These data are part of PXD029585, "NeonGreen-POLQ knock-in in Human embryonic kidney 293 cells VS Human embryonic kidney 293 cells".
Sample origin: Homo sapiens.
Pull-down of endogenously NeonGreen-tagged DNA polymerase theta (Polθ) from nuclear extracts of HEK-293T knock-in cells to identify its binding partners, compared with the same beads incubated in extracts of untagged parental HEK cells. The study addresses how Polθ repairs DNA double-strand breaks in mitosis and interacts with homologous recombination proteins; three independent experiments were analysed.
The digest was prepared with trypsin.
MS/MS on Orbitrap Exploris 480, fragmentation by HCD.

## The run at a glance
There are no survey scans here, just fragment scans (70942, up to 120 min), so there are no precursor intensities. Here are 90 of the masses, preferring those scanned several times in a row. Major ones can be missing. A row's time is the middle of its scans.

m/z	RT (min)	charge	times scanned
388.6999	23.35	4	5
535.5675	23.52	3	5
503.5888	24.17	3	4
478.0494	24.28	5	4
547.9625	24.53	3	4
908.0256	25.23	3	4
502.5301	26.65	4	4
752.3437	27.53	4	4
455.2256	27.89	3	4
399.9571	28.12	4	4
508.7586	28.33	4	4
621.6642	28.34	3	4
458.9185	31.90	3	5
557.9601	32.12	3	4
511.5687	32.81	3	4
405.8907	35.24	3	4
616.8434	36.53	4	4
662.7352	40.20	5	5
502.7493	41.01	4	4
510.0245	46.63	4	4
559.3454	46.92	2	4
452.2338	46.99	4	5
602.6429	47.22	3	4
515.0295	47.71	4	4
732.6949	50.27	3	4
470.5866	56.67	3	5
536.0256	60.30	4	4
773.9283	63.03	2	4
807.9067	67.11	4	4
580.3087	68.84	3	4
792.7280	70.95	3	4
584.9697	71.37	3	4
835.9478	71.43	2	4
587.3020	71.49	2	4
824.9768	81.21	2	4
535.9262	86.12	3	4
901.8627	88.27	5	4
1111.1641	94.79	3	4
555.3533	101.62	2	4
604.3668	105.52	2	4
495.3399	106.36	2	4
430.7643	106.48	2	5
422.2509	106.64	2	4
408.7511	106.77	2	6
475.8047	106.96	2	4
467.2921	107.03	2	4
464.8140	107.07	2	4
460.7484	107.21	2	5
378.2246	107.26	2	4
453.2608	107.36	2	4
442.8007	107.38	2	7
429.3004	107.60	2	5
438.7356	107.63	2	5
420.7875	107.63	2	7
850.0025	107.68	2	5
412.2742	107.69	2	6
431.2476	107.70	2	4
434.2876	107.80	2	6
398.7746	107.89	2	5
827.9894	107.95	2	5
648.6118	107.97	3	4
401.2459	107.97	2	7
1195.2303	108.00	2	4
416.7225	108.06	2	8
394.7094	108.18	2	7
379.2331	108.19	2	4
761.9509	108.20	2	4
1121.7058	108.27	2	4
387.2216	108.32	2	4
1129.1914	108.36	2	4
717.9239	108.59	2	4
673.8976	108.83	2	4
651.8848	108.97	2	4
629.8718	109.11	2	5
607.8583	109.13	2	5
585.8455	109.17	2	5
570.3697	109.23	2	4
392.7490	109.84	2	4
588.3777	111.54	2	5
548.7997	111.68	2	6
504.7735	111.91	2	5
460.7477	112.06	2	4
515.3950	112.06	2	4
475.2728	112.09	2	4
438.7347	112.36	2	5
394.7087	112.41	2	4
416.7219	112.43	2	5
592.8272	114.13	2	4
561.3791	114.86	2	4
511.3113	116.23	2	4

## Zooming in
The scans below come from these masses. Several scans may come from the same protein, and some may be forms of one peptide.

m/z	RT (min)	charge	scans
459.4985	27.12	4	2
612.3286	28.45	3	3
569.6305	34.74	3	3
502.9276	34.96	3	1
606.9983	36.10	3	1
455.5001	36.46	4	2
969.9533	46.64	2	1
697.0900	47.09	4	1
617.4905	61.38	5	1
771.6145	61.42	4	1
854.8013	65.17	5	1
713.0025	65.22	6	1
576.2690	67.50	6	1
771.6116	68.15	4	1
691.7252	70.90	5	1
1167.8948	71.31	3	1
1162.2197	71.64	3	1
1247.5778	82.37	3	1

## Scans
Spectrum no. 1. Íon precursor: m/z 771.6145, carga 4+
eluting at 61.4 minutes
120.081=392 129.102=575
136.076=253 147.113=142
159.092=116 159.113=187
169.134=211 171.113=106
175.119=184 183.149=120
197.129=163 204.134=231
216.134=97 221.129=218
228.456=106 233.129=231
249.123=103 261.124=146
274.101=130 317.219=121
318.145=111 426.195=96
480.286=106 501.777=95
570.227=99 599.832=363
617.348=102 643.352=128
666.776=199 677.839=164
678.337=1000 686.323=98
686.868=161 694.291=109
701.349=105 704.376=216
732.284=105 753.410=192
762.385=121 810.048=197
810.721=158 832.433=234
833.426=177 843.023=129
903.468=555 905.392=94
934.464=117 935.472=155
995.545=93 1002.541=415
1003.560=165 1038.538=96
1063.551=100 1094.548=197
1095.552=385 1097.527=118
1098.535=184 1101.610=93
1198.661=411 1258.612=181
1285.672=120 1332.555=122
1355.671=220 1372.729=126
Sequence: SKDKNQCCPICNM(ox)T(-h2o)FSSPVVAQSHYLGK
Match probability: 0.50
Not ruled out: SKD(-h2o)KNQCCPICNM(ox)TFSSPVVAQSHYLGK - 0.25
Identified fragments, assuming the first:
* 120.081 = Imm-F
* 129.102 = y1-18
* 136.076 = Imm-Y
* 147.113 = y1
* 159.113 = y3^2
* 169.134 = internal PV-28
* 171.113 = internal VA
* 197.129 = internal PV
* 204.134 = y2
* 216.134 = b2
* 221.129 = b4-18^2
* 317.219 = y3
* 318.145 = internal T(-h2o)FS
* 480.286 = y4
* 501.777 = y9^2
* 599.832 = y11^2
* 617.348 = y5
* 643.352 = y12^2
* 686.868 = y13^2
* 701.349 = b6
* 704.376 = y6
* 832.433 = y7
* 903.468 = y8
* 1002.541 = y9
* 1101.610 = y10
* 1198.661 = y11
* 1372.729 = y13

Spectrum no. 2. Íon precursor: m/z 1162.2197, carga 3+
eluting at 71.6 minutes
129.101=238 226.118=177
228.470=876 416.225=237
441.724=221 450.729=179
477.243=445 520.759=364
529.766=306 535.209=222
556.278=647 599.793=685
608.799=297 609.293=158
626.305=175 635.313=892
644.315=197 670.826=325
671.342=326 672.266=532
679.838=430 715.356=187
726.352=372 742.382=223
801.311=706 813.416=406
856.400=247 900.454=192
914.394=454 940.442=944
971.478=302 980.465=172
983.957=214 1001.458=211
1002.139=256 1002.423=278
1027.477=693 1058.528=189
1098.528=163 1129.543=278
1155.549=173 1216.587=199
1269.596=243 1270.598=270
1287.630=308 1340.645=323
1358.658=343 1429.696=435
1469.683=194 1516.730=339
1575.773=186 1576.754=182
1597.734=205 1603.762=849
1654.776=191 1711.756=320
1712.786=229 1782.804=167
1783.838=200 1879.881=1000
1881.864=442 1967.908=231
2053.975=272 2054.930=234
Sequence: RSTAPSAAASASASAAASSPAGGGAEALELLEHCGVCR
Match probability: 0.90
Identified fragments:
* 226.118 = internal PAG
* 416.225 = b4
* 441.724 = b10-18^2
* 450.729 = b10^2
* 477.243 = b11-18^2
* 520.759 = b12-18^2
* 529.766 = b12^2
* 556.278 = b13-18^2
* 599.793 = b14-18^2
* 608.799 = b14^2
* 635.313 = b15-18^2
* 644.315 = b15^2
* 670.826 = b16-18^2
* 671.342 = b7
* 679.838 = b16^2
* 715.356 = b17^2
* 742.382 = b8
* 813.416 = b9
* 900.454 = b10
* 971.478 = b11
* 1058.528 = b12
* 1098.528 = b27-18^2
* 1129.543 = b13
* 1155.549 = b28-17^2
* 1216.587 = b14
* 1269.596 = b15-18
* 1270.598 = b15-17
* 1287.630 = b15
* 1340.645 = b16-18
* 1358.658 = b16
* 1429.696 = b17
* 1516.730 = b18
* 1575.773 = a19
* 1603.762 = b19
* 1881.864 = y19

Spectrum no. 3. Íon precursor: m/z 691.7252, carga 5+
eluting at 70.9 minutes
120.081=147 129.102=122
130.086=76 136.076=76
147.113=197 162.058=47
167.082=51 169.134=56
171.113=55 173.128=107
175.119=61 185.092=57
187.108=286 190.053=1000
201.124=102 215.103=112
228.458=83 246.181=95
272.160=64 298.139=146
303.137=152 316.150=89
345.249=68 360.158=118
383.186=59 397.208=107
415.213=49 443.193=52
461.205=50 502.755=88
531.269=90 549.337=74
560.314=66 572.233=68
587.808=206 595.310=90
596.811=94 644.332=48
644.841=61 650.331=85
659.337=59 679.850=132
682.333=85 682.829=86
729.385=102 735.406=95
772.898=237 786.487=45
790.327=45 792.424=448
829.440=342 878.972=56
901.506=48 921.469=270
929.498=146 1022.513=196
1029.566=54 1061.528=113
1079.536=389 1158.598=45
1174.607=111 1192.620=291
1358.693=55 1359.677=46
Sequence: EMIDPDKFCSLCHATFNDPVMAQQHYVGKK selected as M+2
Match probability: 0.60
Identified fragments:
* 120.081 = Imm-F
* 129.102 = y1-18
* 130.086 = y1-17
* 136.076 = Imm-Y
* 147.113 = y1
* 397.208 = y10^3
* 595.310 = y10^2
* 644.841 = y11^2

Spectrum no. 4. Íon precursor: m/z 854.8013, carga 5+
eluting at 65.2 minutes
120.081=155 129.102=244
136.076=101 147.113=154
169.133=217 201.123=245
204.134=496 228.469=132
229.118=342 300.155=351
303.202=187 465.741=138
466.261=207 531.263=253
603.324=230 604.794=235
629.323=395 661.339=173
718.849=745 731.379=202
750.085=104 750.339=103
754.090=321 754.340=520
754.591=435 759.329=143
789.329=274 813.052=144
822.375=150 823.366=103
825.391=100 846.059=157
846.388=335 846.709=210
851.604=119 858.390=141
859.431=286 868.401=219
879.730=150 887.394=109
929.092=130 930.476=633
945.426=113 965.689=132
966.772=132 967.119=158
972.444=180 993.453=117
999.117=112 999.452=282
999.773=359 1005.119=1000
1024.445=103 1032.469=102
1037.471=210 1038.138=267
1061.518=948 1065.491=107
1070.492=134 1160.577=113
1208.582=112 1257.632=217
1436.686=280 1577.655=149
Sequence: VEALHQNREMIDP(ox)DKFCS(-h2o)LCHATFNDPVMAQQHYVGK
Match probability: 0.35
Not ruled out: VEALHQNREMIDPDKFCS(-h2o)LCH(ox)ATFNDPVMAQQHYVGK - 0.05
Identified fragments, assuming the first:
* 120.081 = Imm-F
* 129.102 = y1-18
* 136.076 = Imm-Y
* 147.113 = y1
* 201.123 = a2
* 204.134 = y2
* 229.118 = b2
* 300.155 = b3
* 303.202 = y3
* 465.741 = y8^2
* 466.261 = y4
* 531.263 = y9^2
* 603.324 = y5
* 604.794 = b10^2
* 629.323 = y11^2
* 661.339 = b11^2
* 718.849 = b12^2
* 731.379 = y6
* 822.375 = b21^3
* 846.059 = b22^3
* 846.388 = b22^3 13C
* 859.431 = y7
* 879.730 = b23^3
* 930.476 = y8
* 945.426 = y25^3
* 966.772 = b25^3
* 1005.119 = b26^3
* 1037.471 = b27^3
* 1061.518 = y9
* 1070.492 = b28^3
* 1160.577 = y10
* 1208.582 = b10
* 1257.632 = y11
* 1436.686 = b12

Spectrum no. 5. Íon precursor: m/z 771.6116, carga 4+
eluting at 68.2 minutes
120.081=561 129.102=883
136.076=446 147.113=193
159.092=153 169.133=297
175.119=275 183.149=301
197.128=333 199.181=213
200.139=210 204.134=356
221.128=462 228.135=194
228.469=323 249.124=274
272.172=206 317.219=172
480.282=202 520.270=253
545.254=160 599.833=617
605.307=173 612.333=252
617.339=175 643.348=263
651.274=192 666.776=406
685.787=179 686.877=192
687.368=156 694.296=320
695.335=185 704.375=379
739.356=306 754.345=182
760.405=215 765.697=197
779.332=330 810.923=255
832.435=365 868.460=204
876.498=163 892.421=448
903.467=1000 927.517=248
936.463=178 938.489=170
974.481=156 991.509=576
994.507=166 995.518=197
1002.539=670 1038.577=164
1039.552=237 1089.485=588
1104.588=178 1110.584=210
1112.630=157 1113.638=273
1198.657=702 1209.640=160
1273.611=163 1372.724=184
Sequence: SKD(-h2o)KNQCCPICNM(ox)TFSSPVVAQSHYLGK
Match probability: 0.40
Not ruled out: S(-h2o)KDKNQCCPICNM(ox)TFSSPVVAQSHYLGK - 0.35
Identified fragments, assuming the first:
* 120.081 = Imm-F
* 129.102 = y1-18
* 136.076 = Imm-Y
* 147.113 = y1
* 204.134 = y2
* 221.128 = b4^2
* 317.219 = y3
* 480.282 = y4
* 599.833 = y11^2
* 617.339 = y5
* 643.348 = y12^2
* 704.375 = y6
* 760.405 = y14^2
* 810.923 = y15^2
* 832.435 = y7
* 903.467 = y8
* 1002.539 = y9
* 1198.657 = y11
* 1372.724 = y13

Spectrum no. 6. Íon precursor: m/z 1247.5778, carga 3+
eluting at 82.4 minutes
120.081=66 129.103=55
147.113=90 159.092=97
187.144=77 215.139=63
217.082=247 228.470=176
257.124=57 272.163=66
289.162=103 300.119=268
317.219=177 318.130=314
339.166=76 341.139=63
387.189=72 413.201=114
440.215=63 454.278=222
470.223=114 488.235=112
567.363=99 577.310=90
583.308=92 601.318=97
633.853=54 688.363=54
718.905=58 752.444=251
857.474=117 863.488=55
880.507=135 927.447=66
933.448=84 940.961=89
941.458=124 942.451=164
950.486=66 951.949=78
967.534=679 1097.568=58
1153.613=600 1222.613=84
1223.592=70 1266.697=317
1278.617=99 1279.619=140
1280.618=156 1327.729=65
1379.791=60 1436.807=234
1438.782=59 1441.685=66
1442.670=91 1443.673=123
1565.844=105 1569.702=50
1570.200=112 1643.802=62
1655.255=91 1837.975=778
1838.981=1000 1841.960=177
Sequence: TDTLGLSCGVGSGNCSNSSSSNFEGLLWSQGQLHGLK
Match probability: 0.90
Identified fragments:
* 120.081 = Imm-F
* 129.103 = y1-18
* 147.113 = y1
* 159.092 = Imm-W
* 187.144 = internal TL-28
* 215.139 = internal TL
* 217.082 = b2
* 272.163 = internal TLG
* 300.119 = b3-18
* 317.219 = y3
* 318.130 = b3
* 387.189 = internal DTLG
* 413.201 = b4-18
* 454.278 = y4
* 470.223 = b5-18
* 488.235 = b5
* 567.363 = y5
* 577.310 = y10^2
* 583.308 = b6-18
* 601.318 = b6
* 633.853 = y11^2
* 718.905 = y13^2
* 752.444 = y7
* 880.507 = y8
* 967.534 = y9
* 1153.613 = y10
* 1266.697 = y11
* 1379.791 = y12
* 1436.807 = y13
* 1565.844 = y14

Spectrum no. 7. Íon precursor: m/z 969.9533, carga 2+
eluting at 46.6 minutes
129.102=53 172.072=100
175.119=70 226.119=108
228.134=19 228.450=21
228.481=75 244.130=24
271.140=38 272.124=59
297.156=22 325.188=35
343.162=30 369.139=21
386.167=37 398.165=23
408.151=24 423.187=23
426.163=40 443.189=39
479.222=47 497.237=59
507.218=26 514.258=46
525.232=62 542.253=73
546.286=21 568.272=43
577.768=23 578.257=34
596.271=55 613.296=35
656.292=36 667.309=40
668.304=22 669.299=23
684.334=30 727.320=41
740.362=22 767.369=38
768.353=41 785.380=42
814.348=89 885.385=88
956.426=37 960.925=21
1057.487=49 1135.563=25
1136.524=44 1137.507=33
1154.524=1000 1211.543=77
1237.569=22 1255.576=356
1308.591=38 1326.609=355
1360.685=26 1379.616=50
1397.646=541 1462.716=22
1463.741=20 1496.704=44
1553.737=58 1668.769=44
Sequence: GNVDGVAATPTAASASCQYR
Match probability: 0.98
Identified fragments:
* 172.072 = b2
* 175.119 = y1
* 226.119 = internal AAT-18
* 228.134 = internal GVA
* 244.130 = internal AAT
* 271.140 = b3
* 272.124 = internal VDG
* 343.162 = internal DGVA
* 369.139 = b4-17
* 386.167 = b4
* 426.163 = b5-17
* 443.189 = b5
* 514.258 = a6
* 525.232 = b6-17
* 542.253 = b6
* 577.768 = y11^2
* 596.271 = b7-17
* 613.296 = b7
* 667.309 = b8-17
* 684.334 = b8
* 727.320 = y6
* 767.369 = b9-18
* 768.353 = b9-17
* 785.380 = b9
* 814.348 = y7
* 885.385 = y8
* 956.426 = y9
* 1057.487 = y10
* 1136.524 = y11-18
* 1137.507 = y11-17
* 1154.524 = y11
* 1237.569 = y12-18
* 1255.576 = y12
* 1308.591 = y13-18
* 1326.609 = y13
* 1397.646 = y14
* 1496.704 = y15
* 1553.737 = y16
* 1668.769 = y17

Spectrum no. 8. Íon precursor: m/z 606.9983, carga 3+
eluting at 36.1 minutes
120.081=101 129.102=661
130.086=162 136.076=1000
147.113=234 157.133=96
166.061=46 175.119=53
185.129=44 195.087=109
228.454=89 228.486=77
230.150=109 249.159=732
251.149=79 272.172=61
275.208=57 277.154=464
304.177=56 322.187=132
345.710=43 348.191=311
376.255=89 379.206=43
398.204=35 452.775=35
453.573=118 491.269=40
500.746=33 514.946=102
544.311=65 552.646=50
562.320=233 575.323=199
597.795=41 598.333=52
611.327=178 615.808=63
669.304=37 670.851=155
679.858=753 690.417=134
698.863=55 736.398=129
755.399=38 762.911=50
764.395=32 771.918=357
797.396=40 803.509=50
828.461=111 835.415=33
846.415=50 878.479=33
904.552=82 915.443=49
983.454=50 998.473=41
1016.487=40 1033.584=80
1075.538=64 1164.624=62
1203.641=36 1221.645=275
Sequence: YLAIHGMETLKGETKK
Match probability: 0.99
Identified fragments:
* 129.102 = y1-18
* 130.086 = y1-17
* 136.076 = Imm-Y
* 147.113 = y1
* 157.133 = internal LA-28
* 185.129 = internal LA
* 195.087 = internal HG
* 230.150 = internal TK
* 249.159 = a2
* 251.149 = internal IH
* 275.208 = y2
* 277.154 = b2
* 322.187 = internal AIH
* 345.710 = y6^2
* 348.191 = b3
* 376.255 = y3
* 379.206 = internal AIHG
* 452.775 = y8^2
* 491.269 = y13^3
* 514.946 = y14^3
* 544.311 = y5-18
* 552.646 = y15^3
* 562.320 = y5
* 598.333 = b5
* 611.327 = y11^2
* 670.851 = y12-18^2
* 679.858 = y12^2
* 690.417 = y6
* 736.398 = y13^2
* 762.911 = y14-18^2
* 771.918 = y14^2
* 803.509 = y7
* 828.461 = y15^2
* 904.552 = y8
* 915.443 = b8
* 998.473 = b9-18
* 1016.487 = b9
* 1033.584 = y9
* 1164.624 = y10
* 1203.641 = y11-18
* 1221.645 = y11

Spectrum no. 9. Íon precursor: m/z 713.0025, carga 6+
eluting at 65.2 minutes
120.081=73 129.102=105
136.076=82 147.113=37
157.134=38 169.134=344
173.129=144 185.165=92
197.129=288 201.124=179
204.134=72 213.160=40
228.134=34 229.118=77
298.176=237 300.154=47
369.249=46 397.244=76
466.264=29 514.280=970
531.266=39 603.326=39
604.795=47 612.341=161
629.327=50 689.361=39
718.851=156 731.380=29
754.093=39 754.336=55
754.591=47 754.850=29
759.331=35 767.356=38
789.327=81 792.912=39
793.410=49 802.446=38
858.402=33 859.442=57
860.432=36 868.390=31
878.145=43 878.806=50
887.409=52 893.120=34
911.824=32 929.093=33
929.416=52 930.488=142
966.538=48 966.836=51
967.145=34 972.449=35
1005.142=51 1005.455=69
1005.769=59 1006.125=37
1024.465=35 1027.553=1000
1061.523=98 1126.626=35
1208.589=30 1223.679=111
Sequence: VEALHQNREMIDPDKFCSLCHATFN(deam)DPVMAQQHYVGK
Match probability: 0.75
Not ruled out: VEALHQNREMIDPDKFCSLCHATFNDPVMAQQHYVGK selected as M+1 - 0.10
Identified fragments, assuming the first:
* 120.081 = Imm-F
* 129.102 = y1-18
* 136.076 = Imm-Y
* 147.113 = y1
* 201.124 = a2
* 204.134 = y2
* 229.118 = b2
* 300.154 = b3
* 466.264 = y4
* 531.266 = y9^2
* 603.326 = y5
* 604.795 = b10^2
* 629.327 = y11^2
* 718.851 = b12^2
* 731.380 = y6
* 859.442 = y7
* 929.416 = b24^3
* 930.488 = y8
* 972.449 = y17^2
* 1005.455 = b17-17^2
* 1006.125 = b26^3
* 1061.523 = y9
* 1208.589 = b10

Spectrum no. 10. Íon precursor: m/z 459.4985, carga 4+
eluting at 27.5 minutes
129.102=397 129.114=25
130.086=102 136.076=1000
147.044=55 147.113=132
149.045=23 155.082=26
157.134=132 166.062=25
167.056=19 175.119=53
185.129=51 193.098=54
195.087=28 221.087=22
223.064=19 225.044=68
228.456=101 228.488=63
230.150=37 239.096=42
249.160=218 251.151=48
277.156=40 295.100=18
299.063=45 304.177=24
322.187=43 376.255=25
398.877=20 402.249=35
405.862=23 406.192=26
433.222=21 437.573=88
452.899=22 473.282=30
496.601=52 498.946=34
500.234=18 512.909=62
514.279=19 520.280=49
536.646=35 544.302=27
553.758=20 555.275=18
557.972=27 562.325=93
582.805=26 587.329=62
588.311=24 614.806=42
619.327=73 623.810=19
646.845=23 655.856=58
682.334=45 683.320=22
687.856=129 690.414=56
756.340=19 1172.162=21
Compared with scan 8, the neutral mass is about 15.99 Da heavier. The peaks in common include that scan's b2, y1, y3, y5 and y6. Moved by the same mass, divided by the ion's charge: scan 8's y11^2 to 619.327, y12^2 to 687.856, y13^3 to 496.601, y14^3 to 520.280, y15^3 to 557.972.
Sequence: YLAIHGM(ox)ETLKGETKK
Match probability: 0.99
Identified fragments:
* 129.102 = y1-18
* 130.086 = y1-17
* 136.076 = Imm-Y
* 147.113 = y1
* 157.134 = internal LA-28
* 185.129 = internal LA
* 195.087 = internal HG
* 230.150 = internal TK
* 249.160 = a2
* 251.151 = internal IH
* 277.156 = b2
* 322.187 = internal AIH
* 376.255 = y3
* 402.249 = y7^2
* 496.601 = y13^3
* 520.280 = y14^3
* 557.972 = y15^3
* 562.325 = y5
* 587.329 = y11-64^2
* 619.327 = y11^2
* 655.856 = y12-64^2
* 687.856 = y12^2
* 690.414 = y6

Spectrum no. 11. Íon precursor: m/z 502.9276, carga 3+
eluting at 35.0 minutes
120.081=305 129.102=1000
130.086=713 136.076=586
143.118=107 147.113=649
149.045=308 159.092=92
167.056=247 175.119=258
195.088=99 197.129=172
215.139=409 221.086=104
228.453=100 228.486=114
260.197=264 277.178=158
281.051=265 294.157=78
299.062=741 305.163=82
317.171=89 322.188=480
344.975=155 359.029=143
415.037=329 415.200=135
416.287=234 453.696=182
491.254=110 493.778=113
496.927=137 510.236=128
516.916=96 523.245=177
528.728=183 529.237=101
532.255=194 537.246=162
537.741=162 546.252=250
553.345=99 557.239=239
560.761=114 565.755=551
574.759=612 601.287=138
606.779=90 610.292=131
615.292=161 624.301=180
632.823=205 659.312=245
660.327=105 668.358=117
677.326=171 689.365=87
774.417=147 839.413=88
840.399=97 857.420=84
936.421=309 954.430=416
Sequence: ELYRDYNHGVLK
Match probability: 0.99
Identified fragments:
* 129.102 = y1-18
* 130.086 = y1-17
* 136.076 = Imm-Y
* 147.113 = y1
* 195.088 = internal HG
* 215.139 = a2
* 260.197 = y2
* 277.178 = y5^2
* 294.157 = internal HGV
* 416.287 = y4
* 496.927 = parent-18^3
* 537.246 = b8-18^2
* 537.741 = b8-17^2
* 546.252 = b8^2
* 553.345 = y5
* 565.755 = b9-18^2
* 574.759 = b9^2
* 615.292 = b10-18^2
* 624.301 = b10^2
* 632.823 = y10^2
* 659.312 = b5-18
* 677.326 = b5
* 689.365 = y11^2
* 840.399 = b6
* 936.421 = b7-18
* 954.430 = b7

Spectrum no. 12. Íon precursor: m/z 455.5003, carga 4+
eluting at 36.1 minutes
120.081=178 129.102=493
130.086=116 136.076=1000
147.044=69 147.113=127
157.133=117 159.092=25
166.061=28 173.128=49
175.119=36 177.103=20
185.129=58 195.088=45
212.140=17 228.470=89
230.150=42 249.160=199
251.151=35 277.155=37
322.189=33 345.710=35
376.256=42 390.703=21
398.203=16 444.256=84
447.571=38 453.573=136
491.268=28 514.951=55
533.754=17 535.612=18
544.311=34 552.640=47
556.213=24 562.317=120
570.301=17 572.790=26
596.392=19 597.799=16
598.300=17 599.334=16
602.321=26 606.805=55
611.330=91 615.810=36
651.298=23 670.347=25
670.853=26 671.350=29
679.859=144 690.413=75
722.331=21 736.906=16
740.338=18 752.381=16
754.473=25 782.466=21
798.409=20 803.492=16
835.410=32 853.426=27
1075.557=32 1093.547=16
The same neutral mass as scan 8, at another charge and at about the same time. Recurring here: that scan's y6, y6^2, y7, y11^2, y12^2, y13^3, y14^3 and y15^3.
Sequence: YLAIHGMETLKGETKK
Match probability: 0.99
Identified fragments:
* 129.102 = y1-18
* 130.086 = y1-17
* 136.076 = Imm-Y
* 147.113 = y1
* 157.133 = internal LA-28
* 185.129 = internal LA
* 195.088 = internal HG
* 212.140 = internal TK-18
* 230.150 = internal TK
* 249.160 = a2
* 251.151 = internal IH
* 277.155 = b2
* 322.189 = internal AIH
* 345.710 = y6^2
* 376.256 = y3
* 444.256 = y8-17^2
* 453.573 = y12^3
* 491.268 = y13^3
* 514.951 = y14^3
* 544.311 = y5-18
* 552.640 = y15^3
* 562.317 = y5
* 602.321 = y11-18^2
* 611.330 = y11^2
* 670.853 = y12-18^2
* 671.350 = y12-17^2
* 679.859 = y12^2
* 690.413 = y6
* 803.492 = y7

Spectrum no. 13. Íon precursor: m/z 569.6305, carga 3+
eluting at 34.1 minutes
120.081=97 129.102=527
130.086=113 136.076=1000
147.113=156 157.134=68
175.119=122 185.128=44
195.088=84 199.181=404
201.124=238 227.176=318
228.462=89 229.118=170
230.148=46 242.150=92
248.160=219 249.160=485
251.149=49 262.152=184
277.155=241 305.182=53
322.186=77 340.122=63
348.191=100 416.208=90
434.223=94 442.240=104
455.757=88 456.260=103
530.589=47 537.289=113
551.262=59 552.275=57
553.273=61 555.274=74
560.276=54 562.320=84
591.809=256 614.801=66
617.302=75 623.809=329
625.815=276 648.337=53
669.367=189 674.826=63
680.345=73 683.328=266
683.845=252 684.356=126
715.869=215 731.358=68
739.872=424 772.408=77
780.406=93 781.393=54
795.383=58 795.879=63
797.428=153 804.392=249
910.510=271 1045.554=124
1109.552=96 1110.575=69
Compared with scan 10, this peptide measures about 128.10 Da lighter. The peaks in common include scan 10's b2 and y1. Moved by the same mass, divided by the ion's charge: that scan's y3 to 248.160 (y2 here), y5 to 434.223 (y4 here), y6 to 562.320 (y5 here), y11^2 to 555.274 (y10^2 here), y12^2 to 623.809 (y11^2 here).
Sequence: YLAIHGM(ox)ETLKGETK
Match probability: 0.99
Identified fragments:
* 129.102 = y1-18
* 130.086 = y1-17
* 136.076 = Imm-Y
* 147.113 = y1
* 230.148 = y2-18
* 248.160 = y2
* 249.160 = a2
* 277.155 = b2
* 322.186 = internal AIH
* 348.191 = b3
* 434.223 = y4
* 555.274 = y10^2
* 562.320 = y5
* 591.809 = y11-64^2
* 614.801 = y11-18^2
* 623.809 = y11^2
* 680.345 = y12^2
* 715.869 = y13^2
* 772.408 = y14^2
* 1045.554 = y10-64
* 1109.552 = y10

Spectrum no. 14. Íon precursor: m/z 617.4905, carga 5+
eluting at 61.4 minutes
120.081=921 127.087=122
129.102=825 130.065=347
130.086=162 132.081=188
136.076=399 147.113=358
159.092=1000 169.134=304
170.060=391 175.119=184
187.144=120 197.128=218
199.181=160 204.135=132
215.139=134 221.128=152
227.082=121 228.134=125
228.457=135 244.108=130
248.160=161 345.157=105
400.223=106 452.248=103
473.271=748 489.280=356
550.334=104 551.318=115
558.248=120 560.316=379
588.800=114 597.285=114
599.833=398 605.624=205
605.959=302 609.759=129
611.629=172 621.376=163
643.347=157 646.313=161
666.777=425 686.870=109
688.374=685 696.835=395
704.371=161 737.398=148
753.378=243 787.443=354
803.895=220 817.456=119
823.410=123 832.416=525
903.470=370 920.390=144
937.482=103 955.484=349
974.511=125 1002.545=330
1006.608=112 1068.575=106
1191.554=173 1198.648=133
Sequence: SKD(-h2o)KNQCCP(ox)ICNMTFSSPVVAQSHYLGK
Match probability: 0.10
Not ruled out: SKD(-h2o)KNQCCPICNM(ox)TFSSPVVAQSHYLGK - 0.10; SKDKNQCCPICNM(ox)T(-h2o)FSSPVVAQSHYLGK - 0.10; S(-h2o)KDKNQCCPICNM(ox)TFSSPVVAQSHYLGK - 0.10
Identified fragments, assuming the first:
* 120.081 = Imm-F
* 129.102 = y1-18
* 130.086 = y1-17
* 136.076 = Imm-Y
* 147.113 = y1
* 204.135 = y2
* 221.128 = b4^2
* 228.457 = b6^3
* 400.223 = y11^3
* 558.248 = b10^2
* 599.833 = y11^2
* 609.759 = b11^2
* 643.347 = y12^2
* 666.777 = b12^2
* 686.870 = y13^2
* 704.371 = y6
* 832.416 = y7
* 903.470 = y8
* 1002.545 = y9
* 1198.648 = y11

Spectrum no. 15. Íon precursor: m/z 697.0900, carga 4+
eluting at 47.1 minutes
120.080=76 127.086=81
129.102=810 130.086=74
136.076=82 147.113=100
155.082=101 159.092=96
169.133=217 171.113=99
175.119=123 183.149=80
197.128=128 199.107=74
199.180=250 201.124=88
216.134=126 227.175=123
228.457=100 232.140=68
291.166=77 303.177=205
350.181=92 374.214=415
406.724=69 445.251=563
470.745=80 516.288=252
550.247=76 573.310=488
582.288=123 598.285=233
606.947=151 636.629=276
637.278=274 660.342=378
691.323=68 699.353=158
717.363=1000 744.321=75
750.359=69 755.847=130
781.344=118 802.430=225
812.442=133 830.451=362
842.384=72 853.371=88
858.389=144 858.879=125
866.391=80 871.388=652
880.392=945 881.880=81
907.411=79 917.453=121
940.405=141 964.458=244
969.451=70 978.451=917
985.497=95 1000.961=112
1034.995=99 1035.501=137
Sequence: no confident match

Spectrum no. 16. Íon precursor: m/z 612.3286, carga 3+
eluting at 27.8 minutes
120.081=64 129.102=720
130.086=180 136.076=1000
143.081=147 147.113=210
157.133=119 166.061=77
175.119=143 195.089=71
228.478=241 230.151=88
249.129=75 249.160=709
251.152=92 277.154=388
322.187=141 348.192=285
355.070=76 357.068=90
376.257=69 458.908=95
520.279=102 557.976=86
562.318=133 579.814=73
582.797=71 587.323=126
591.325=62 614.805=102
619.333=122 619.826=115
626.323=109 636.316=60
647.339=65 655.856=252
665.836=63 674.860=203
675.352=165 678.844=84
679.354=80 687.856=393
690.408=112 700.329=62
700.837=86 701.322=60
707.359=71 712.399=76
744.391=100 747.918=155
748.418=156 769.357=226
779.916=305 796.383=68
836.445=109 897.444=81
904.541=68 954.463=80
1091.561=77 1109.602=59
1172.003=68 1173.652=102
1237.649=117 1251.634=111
Same neutral mass as scan 10, in a different charge state and at about the same time. Shared peaks include scan 10's y1, y3, y5, y6, y11^2, y12^2, y14^3 and y15^3.
Sequence: YLAIHGM(ox)ETLKGETKK
Match probability: 0.99
Identified fragments:
* 129.102 = y1-18
* 130.086 = y1-17
* 136.076 = Imm-Y
* 147.113 = y1
* 195.089 = internal HG
* 230.151 = internal TK
* 249.160 = a2
* 251.152 = internal IH
* 277.154 = b2
* 322.187 = internal AIH
* 348.192 = b3
* 376.257 = y3
* 520.279 = y14^3
* 557.976 = y15^3
* 562.318 = y5
* 587.323 = y11-64^2
* 619.333 = y11^2
* 655.856 = y12-64^2
* 665.836 = b12^2
* 678.844 = y12-18^2
* 679.354 = y12-17^2
* 687.856 = y12^2
* 690.408 = y6
* 712.399 = y13-64^2
* 744.391 = y13^2
* 747.918 = y14-64^2
* 748.418 = y14-64^2 13C
* 779.916 = y14^2
* 836.445 = y15^2
* 904.541 = y8
* 1173.652 = y11-64
* 1237.649 = y11

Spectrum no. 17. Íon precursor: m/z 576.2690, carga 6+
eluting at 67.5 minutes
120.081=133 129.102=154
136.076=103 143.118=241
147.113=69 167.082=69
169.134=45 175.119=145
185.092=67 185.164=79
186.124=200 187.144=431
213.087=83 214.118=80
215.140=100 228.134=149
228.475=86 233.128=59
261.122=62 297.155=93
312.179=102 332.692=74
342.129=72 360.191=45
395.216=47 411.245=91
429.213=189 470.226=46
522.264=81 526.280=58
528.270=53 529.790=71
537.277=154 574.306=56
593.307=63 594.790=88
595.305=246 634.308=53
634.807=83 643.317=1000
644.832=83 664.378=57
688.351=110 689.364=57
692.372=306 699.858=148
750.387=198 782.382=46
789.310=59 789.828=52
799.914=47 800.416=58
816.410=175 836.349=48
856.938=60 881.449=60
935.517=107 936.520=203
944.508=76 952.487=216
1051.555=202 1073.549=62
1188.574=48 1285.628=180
Sequence: EMIDPDKFCSLCHATFNDPVMAQQHYVGKK
Match probability: 0.60
Identified fragments:
* 120.081 = Imm-F
* 129.102 = y1-18
* 136.076 = Imm-Y
* 147.113 = y1
* 529.790 = y9^2
* 595.305 = y10^2
* 644.832 = y11^2
* 881.449 = y15^2
Another precursor seems to contribute: GIDIHGVPYVINVTLPDEKQNYVHR (5+), giving y1 175.119, y2 312.179, y3 411.245, y4 574.306, b6 593.307, y5 688.351, b7 692.372, y6 816.410, y7 944.508, b9 952.487, b10 1051.555, y8 1073.549, y9 1188.574, y10 1285.628

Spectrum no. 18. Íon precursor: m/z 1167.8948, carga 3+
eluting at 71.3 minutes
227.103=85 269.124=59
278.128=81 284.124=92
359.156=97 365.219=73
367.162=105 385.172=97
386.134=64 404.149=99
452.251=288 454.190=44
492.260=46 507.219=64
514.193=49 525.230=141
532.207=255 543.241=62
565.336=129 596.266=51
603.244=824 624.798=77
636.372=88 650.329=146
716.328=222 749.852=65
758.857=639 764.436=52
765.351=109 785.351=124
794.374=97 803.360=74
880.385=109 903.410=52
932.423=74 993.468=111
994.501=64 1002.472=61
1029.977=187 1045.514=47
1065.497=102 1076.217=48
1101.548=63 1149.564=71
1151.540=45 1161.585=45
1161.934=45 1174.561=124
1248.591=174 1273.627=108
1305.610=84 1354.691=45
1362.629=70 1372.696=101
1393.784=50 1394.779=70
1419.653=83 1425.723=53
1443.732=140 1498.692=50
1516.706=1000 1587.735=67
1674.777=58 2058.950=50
Sequence: LASPSGSTSSGLEVVAPEGTSAPGGGPGTLDDSATICR
Match probability: 0.99
Identified fragments:
* 227.103 = internal PE
* 269.124 = internal PGGG
* 278.128 = y2
* 284.124 = internal PEG
* 385.172 = internal PEGT
* 492.260 = y4
* 543.241 = internal PEGTSA
* 624.798 = y12^2
* 650.329 = y6
* 749.852 = y16-18^2
* 758.857 = y16^2
* 765.351 = y7
* 794.374 = y17^2
* 880.385 = y8
* 932.423 = b11
* 993.468 = y9
* 1029.977 = y22^2
* 1045.514 = b12
* 1065.497 = y23^2
* 1151.540 = y11
* 1174.561 = b13
* 1248.591 = y12
* 1273.627 = b14
* 1305.610 = y13
* 1354.691 = b15-18
* 1362.629 = y14
* 1372.696 = b15
* 1419.653 = y15
* 1425.723 = b16-18
* 1443.732 = b16
* 1498.692 = y16-18
* 1516.706 = y16
* 1587.735 = y17
* 1674.777 = y18
* 2058.950 = y22

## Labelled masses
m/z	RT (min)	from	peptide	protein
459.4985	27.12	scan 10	YLAIHGM(ox)ETLKGETKK	ZNF346
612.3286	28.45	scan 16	YLAIHGM(ox)ETLKGETKK	ZNF346
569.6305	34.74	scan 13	YLAIHGM(ox)ETLKGETK	ZNF346
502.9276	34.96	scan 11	ELYRDYNHGVLK	ARV1
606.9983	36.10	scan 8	YLAIHGMETLKGETKK	ZNF346
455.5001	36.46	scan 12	YLAIHGMETLKGETKK	ZNF346
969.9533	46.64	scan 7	GNVDGVAATPTAASASCQYR	ARV1
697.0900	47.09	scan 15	unknown	-
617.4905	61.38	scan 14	SKD(-h2o)KNQCCP(ox)ICNMTFSSPVVAQSHYLGK (only a guess)	ZNF346, if the peptide is right
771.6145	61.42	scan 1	SKDKNQCCPICNM(ox)T(-h2o)FSSPVVAQSHYLGK (uncertain)	ZNF346, if the peptide is right
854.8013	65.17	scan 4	VEALHQNREMIDP(ox)DKFCS(-h2o)LCHATFNDPVMAQQHYVGK (only a guess)	ZNF346, if the peptide is right
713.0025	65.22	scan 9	VEALHQNREMIDPDKFCSLCHATFN(deam)DPVMAQQHYVGK (uncertain)	ZNF346
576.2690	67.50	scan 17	EMIDPDKFCSLCHATFNDPVMAQQHYVGKK (uncertain)	ZNF346, if the peptide is right
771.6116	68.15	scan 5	SKD(-h2o)KNQCCPICNM(ox)TFSSPVVAQSHYLGK (only a guess)	ZNF346, if the peptide is right
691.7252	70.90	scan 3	EMIDPDKFCSLCHATFNDPVMAQQHYVGKK selected as M+2 (uncertain)	ZNF346, if the peptide is right
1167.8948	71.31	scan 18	LASPSGSTSSGLEVVAPEGTSAPGGGPGTLDDSATICR	TRIM28
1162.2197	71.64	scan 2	RSTAPSAAASASASAAASSPAGGGAEALELLEHCGVCR	TRIM28
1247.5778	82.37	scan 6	TDTLGLSCGVGSGNCSNSSSSNFEGLLWSQGQLHGLK	LAS1L

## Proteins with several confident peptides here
- Scans 2 and 18: 2 peptides of Transcription intermediary factor 1-beta (TRIM28, Q13263). These scans cover residues 32-69 and 592-629 of its 835 residues.
- Scans 7 and 11: 2 peptides of Protein ARV1 (ARV1, Q9H2C2). These scans cover residues 14-33 and 43-54 of its 271 residues.
- Scans 8, 9, 10, 12, 13 and 16: 3 peptides of Zinc finger protein 346 (ZNF346, Q9UL40). These scans cover residues 104-119 and 171-207 of its 294 residues. Scans 1, 3, 4, 5, 14 and 17 may belong here too.